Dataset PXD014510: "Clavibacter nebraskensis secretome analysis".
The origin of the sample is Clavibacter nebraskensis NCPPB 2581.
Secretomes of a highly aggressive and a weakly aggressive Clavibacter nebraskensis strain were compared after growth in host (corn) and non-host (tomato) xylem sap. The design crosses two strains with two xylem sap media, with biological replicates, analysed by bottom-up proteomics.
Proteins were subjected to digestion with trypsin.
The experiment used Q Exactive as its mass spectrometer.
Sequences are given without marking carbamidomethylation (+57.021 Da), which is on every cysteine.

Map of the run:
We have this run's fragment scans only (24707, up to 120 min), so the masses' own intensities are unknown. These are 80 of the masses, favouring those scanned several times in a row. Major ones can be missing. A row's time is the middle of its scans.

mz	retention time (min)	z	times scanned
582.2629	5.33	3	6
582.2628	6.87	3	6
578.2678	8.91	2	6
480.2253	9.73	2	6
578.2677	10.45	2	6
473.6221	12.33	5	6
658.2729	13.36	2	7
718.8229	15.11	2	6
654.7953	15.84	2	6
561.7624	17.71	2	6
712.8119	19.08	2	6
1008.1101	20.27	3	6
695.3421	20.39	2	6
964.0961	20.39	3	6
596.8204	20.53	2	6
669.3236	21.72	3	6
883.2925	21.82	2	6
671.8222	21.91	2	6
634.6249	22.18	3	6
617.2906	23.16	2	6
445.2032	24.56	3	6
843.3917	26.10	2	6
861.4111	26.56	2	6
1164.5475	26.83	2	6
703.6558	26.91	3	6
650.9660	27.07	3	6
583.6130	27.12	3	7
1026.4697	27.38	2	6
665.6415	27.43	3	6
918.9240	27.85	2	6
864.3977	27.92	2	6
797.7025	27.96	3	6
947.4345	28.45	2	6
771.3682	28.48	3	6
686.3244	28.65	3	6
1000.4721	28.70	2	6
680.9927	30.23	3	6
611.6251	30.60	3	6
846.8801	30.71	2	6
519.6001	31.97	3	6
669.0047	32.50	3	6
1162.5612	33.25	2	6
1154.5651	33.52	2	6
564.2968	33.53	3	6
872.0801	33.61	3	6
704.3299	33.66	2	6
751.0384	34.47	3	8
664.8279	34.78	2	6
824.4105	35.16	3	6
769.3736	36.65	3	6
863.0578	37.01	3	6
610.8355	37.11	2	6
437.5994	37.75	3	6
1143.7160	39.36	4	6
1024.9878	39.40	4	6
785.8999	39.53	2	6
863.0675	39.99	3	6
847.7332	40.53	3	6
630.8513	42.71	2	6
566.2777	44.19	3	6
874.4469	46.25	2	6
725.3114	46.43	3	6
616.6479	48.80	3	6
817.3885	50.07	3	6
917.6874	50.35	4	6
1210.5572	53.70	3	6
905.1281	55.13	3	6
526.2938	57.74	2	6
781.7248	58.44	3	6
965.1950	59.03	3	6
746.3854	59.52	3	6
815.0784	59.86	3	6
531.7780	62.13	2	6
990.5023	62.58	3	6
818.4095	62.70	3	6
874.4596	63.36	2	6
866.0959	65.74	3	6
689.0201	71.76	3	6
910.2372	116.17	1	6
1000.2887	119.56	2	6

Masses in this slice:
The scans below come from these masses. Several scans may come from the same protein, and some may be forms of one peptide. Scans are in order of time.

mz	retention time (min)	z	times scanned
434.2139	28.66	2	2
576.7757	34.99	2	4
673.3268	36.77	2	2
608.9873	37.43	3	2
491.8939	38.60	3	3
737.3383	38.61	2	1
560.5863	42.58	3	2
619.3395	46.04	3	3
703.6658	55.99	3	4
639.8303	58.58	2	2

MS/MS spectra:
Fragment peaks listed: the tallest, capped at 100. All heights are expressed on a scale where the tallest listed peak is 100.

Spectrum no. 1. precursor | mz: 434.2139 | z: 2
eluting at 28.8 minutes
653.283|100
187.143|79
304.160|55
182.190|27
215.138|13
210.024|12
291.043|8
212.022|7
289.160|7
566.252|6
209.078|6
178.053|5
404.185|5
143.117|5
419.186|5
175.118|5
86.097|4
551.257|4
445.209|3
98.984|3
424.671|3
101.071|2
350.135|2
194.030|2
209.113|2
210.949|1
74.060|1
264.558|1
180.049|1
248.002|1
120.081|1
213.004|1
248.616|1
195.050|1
Fragment assignments:
mz,ion
74.060,a1+
86.097,immonium L/I
120.081,immonium F
175.118,y1+
187.143,a2+
215.138,b2+
304.160,y2+
350.135,SFD internal
419.186,y3+
566.252,y4+
653.283,y5+
Peptide call: TLSFDER
Estimated confidence: secure

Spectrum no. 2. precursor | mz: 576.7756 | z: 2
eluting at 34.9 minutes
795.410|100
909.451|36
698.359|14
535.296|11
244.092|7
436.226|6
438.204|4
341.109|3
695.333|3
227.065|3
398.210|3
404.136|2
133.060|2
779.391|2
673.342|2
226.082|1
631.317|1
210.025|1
Fragment assignments:
mz,ion
226.082,b2-H2O+
227.065,b2-NH3+
244.092,b2+
341.109,b3-NH3+
398.210,y6++
436.226,y3+
535.296,y4+
698.359,y5+
795.410,y6+
909.451,y7+
Peptide call: DQNPYVNFR
Estimated confidence: secure

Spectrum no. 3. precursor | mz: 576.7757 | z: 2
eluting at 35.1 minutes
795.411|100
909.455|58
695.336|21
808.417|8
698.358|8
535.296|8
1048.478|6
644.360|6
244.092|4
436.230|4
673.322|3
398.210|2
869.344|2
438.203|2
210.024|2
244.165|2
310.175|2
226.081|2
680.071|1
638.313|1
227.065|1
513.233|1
The same precursor as scan 2 and at about the same time. Shared peaks include that scan's b2+, y3+, y4+, y5+, y6+, y6++ and y7+.
Fragment assignments:
mz,ion
226.081,b2-H2O+
227.065,b2-NH3+
244.092,b2+
398.210,y6++
436.230,y3+
535.296,y4+
698.358,y5+
795.411,y6+
909.455,y7+
Peptide call: DQNPYVNFR
Estimated confidence: secure

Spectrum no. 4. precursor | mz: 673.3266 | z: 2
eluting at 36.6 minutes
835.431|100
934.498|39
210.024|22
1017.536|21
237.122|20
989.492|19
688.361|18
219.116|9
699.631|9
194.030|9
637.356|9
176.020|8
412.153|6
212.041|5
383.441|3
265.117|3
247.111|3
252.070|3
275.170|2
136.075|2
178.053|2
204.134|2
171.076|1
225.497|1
Fragment assignments:
mz,ion
136.075,immonium Y
204.134,y2+
237.122,a2+
247.111,b2-H2O+
265.117,b2+
275.170,y3+
412.153,b3+
688.361,y7+
835.431,y8+
934.498,y9+
1017.536,y10-CH4SO+
Peptide call: TYM(ox)VFEANVAGK
Estimated confidence: secure

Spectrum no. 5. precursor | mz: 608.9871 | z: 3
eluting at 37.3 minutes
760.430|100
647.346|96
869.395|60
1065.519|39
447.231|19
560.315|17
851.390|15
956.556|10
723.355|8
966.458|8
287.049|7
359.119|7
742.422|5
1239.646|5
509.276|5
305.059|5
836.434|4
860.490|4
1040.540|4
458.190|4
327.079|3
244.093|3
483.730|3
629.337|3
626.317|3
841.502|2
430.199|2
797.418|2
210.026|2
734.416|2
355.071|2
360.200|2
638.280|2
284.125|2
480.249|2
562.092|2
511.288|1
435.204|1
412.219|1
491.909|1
Fragment assignments:
mz,ion
244.093,b2+
284.125,PAD internal
359.119,b3+
360.200,y3+
412.219,KPAD internal
430.199,y4-NH3+
435.204,b8++
447.231,y4+
458.190,b4+
483.730,b9++
560.315,y5+
629.337,y6-H2O+
647.346,y6+
742.422,y7-H2O+
760.430,y7+
797.418,b15++
851.390,b8-H2O+
869.395,b8+
956.556,y9+
966.458,b9+
1065.519,b10+
Peptide call: DQDVKPADPVISLSQGR
Estimated confidence: secure

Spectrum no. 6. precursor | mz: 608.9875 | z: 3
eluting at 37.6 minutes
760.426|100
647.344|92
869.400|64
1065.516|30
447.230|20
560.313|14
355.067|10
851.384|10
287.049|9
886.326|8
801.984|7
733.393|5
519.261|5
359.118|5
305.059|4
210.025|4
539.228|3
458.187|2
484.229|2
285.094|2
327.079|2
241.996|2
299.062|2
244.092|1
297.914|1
Same precursor as scan 5 and at about the same time. Recurring here: that scan's b3+, b4+, b8+, b10+, y4+, y5+, y6+ and y7+.
Fragment assignments:
mz,ion
244.092,b2+
359.118,b3+
447.230,y4+
458.187,b4+
560.313,y5+
647.344,y6+
760.426,y7+
851.384,b8-H2O+
869.400,b8+
1065.516,b10+
Peptide call: DQDVKPADPVISLSQGR
Estimated confidence: secure

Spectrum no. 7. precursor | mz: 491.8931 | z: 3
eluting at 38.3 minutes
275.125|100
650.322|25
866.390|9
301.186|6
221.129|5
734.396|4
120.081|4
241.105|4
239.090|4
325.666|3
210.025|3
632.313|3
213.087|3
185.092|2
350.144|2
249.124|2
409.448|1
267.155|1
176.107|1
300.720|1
Fragment assignments:
mz,ion
120.081,immonium F
185.092,a2+
213.087,b2+
301.186,y3+
325.666,y6++
350.144,PDH internal
632.313,y6-H2O+
650.322,y6+
866.390,y8+
Peptide call: DPFTFTDPDHPGK
Estimated confidence: probable

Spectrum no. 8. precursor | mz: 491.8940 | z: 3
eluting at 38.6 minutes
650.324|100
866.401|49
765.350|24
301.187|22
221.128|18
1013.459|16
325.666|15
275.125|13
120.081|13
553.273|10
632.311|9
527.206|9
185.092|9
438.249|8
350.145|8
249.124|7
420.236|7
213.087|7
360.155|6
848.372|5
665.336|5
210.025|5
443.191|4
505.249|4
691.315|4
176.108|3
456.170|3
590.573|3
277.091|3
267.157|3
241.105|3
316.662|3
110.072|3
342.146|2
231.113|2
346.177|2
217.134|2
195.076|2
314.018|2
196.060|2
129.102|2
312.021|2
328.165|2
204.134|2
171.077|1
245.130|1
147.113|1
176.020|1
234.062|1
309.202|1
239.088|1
The same precursor as scan 7 and at about the same time. Shared peaks include scan 7's b2+, y3+, y6+, y6++ and y8+.
Fragment assignments:
mz,ion
110.072,immonium H
120.081,immonium F
129.102,y1-H2O+
147.113,y1+
185.092,a2+
195.076,b2-H2O+
204.134,y2+
213.087,b2+
217.134,PF-CO internal
221.128,FT-CO internal
231.113,FT-H2O internal
245.130,PF internal
249.124,FT internal
301.187,y3+
316.662,y6-H2O++
325.666,y6++
328.165,PFT-H2O internal
342.146,b3-H2O+
346.177,PFT internal
350.145,PDH internal
360.155,b3+
420.236,y4-H2O+
438.249,y4+
443.191,b4-H2O+
553.273,y5+
632.311,y6-H2O+
650.324,y6+
691.315,b6-H2O+
765.350,y7+
866.401,y8+
Peptide call: DPFTFTDPDHPGK
Estimated confidence: secure

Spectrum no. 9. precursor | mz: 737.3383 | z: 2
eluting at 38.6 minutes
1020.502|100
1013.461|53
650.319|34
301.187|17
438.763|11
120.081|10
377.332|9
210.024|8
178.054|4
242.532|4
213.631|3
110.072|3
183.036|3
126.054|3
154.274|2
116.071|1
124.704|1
Fragment assignments:
mz,ion
110.072,immonium H
120.081,immonium F
301.187,y3+
650.319,y6+
1013.461,y9+
Peptide call: DPFTFTDPDHPGK
Estimated confidence: probable

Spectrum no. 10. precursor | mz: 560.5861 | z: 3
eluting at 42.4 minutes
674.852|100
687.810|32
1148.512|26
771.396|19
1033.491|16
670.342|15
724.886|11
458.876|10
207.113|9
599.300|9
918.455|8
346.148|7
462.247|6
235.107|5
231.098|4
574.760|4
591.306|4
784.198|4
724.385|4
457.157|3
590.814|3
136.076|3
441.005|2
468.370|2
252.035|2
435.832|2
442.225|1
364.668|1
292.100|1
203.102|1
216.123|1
Fragment assignments:
mz,ion
136.076,immonium Y
207.113,a2+
235.107,b2+
457.157,PEDD internal
458.876,y11+++
462.247,y3+
574.760,y9++
599.300,y4+
670.342,y5+
687.810,y11++
771.396,y6+
918.455,y7+
1033.491,y8+
1148.512,y9+
Peptide call: AYAPEDDFTAHWTR
Estimated confidence: secure

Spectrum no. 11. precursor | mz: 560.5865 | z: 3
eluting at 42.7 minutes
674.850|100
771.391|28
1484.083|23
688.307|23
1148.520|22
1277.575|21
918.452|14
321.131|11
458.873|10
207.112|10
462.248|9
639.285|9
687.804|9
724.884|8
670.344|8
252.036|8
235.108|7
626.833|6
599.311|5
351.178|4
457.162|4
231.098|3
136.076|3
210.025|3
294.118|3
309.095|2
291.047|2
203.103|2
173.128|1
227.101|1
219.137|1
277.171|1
Same precursor as scan 10 and at about the same time. Recurring here: scan 10's y3+, y4+, y5+, y6+, y7+, y9+, y11++ and y11+++.
Fragment assignments:
mz,ion
136.076,immonium Y
207.112,a2+
227.101,PE internal
235.108,b2+
457.162,PEDD internal
458.873,y11+++
462.248,y3+
599.311,y4+
639.285,y10++
670.344,y5+
687.804,y11++
771.391,y6+
918.452,y7+
1148.520,y9+
1277.575,y10+
Peptide call: AYAPEDDFTAHWTR
Estimated confidence: secure

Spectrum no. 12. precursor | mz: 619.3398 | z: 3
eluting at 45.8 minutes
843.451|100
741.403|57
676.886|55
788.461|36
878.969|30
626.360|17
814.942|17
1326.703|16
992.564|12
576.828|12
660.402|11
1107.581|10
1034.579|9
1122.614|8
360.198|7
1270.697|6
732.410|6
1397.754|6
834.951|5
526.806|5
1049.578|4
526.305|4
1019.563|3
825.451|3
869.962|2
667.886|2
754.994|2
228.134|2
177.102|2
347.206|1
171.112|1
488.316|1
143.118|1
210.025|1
Fragment assignments:
mz,ion
143.118,a2+
171.112,b2+
228.134,b3+
360.198,y3+
526.305,y9++
576.828,y10++
626.360,y11++
667.886,y12-H2O++
676.886,y12++
741.403,y13++
814.942,y14++
843.451,y15++
869.962,y16-H2O++
878.969,y16++
1034.579,y9-NH3+
Peptide call: VAGFETVTPLLRPDGQR
Estimated confidence: secure

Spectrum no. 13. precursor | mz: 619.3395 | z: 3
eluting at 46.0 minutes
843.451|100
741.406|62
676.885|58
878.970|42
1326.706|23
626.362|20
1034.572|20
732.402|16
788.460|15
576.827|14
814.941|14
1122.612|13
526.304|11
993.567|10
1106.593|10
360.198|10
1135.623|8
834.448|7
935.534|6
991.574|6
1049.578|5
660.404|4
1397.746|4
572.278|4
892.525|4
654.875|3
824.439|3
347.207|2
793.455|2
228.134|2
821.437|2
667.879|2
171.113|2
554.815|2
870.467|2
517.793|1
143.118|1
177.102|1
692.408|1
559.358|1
Same precursor as scan 12 and at about the same time. Recurring here: that scan's y9++, y10++, y11++, y12++, y13++, y14++, y15++ and y16++.
Fragment assignments:
mz,ion
143.118,a2+
171.113,b2+
228.134,b3+
360.198,y3+
517.793,y9-NH3++
526.304,y9++
572.278,y5+
576.827,y10++
626.362,y11++
667.879,y12-H2O++
676.885,y12++
692.408,PLLRPD internal
732.402,y13-H2O++
741.406,y13++
814.941,y14++
824.439,y7-NH3+
834.448,y15-H2O++
843.451,y15++
878.970,y16++
1034.572,y9-NH3+
1135.623,y10-NH3+
Peptide call: VAGFETVTPLLRPDGQR
Estimated confidence: secure

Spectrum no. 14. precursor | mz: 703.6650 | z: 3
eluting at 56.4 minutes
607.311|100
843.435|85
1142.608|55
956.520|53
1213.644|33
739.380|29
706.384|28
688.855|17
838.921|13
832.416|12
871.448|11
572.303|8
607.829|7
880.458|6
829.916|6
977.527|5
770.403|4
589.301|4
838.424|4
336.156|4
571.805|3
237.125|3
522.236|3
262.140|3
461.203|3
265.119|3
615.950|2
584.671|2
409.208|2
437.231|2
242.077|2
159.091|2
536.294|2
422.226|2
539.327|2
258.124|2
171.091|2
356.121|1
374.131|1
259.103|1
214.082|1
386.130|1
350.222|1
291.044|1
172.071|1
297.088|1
Fragment assignments: nothing assigned
Peptide call: unassigned

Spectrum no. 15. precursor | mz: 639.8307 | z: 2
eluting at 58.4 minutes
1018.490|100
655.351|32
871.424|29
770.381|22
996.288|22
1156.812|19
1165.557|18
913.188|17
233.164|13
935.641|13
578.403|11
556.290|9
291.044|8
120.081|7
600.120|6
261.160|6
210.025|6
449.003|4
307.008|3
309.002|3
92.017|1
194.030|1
Fragment assignments:
mz,ion
120.081,immonium F
233.164,a2+
261.160,b2+
655.351,y5+
770.381,y6+
871.424,y7+
1018.490,y8+
1165.557,y9+
Peptide call: LFFTDVAFYR
Estimated confidence: secure

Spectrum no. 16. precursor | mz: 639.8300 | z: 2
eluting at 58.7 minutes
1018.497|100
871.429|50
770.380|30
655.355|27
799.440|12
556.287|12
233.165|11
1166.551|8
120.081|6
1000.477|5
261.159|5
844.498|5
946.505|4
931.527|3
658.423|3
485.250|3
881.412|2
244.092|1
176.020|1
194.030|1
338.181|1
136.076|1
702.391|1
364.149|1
The same precursor as scan 15 and at about the same time. The peaks in common include scan 15's b2+, y5+, y6+, y7+ and y8+.
Fragment assignments:
mz,ion
120.081,immonium F
136.076,immonium Y
233.165,a2+
261.159,b2+
338.181,y2+
364.149,FTD internal
485.250,y3+
556.287,y4+
655.355,y5+
770.380,y6+
871.429,y7+
1000.477,y8-H2O+
1018.497,y8+
Peptide call: LFFTDVAFYR
Estimated confidence: secure

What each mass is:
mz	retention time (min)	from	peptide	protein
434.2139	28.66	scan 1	TLSFDER	sacB
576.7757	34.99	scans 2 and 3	DQNPYVNFR	sacB
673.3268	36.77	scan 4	TYM(ox)VFEANVAGK	sacB
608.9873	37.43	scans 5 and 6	DQDVKPADPVISLSQGR	sacB
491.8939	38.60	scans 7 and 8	DPFTFTDPDHPGK	sacB
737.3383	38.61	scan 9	DPFTFTDPDHPGK	sacB
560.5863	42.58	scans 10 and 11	AYAPEDDFTAHWTR	sacB
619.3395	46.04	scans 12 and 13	VAGFETVTPLLRPDGQR	sacB
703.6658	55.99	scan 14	unknown	-
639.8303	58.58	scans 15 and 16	LFFTDVAFYR	sacB

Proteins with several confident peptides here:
- Scans 1, 2, 3, 4, 5, 6, 7, 8, 9, 10, 11, 12, 13, 15 and 16: 8 peptides of Levansucrase (sacB, A0AAI9EJJ2). These scans cover residues 46-59, 132-138, 205-214, 218-234, 244-260 and 265-298 of its 521 residues.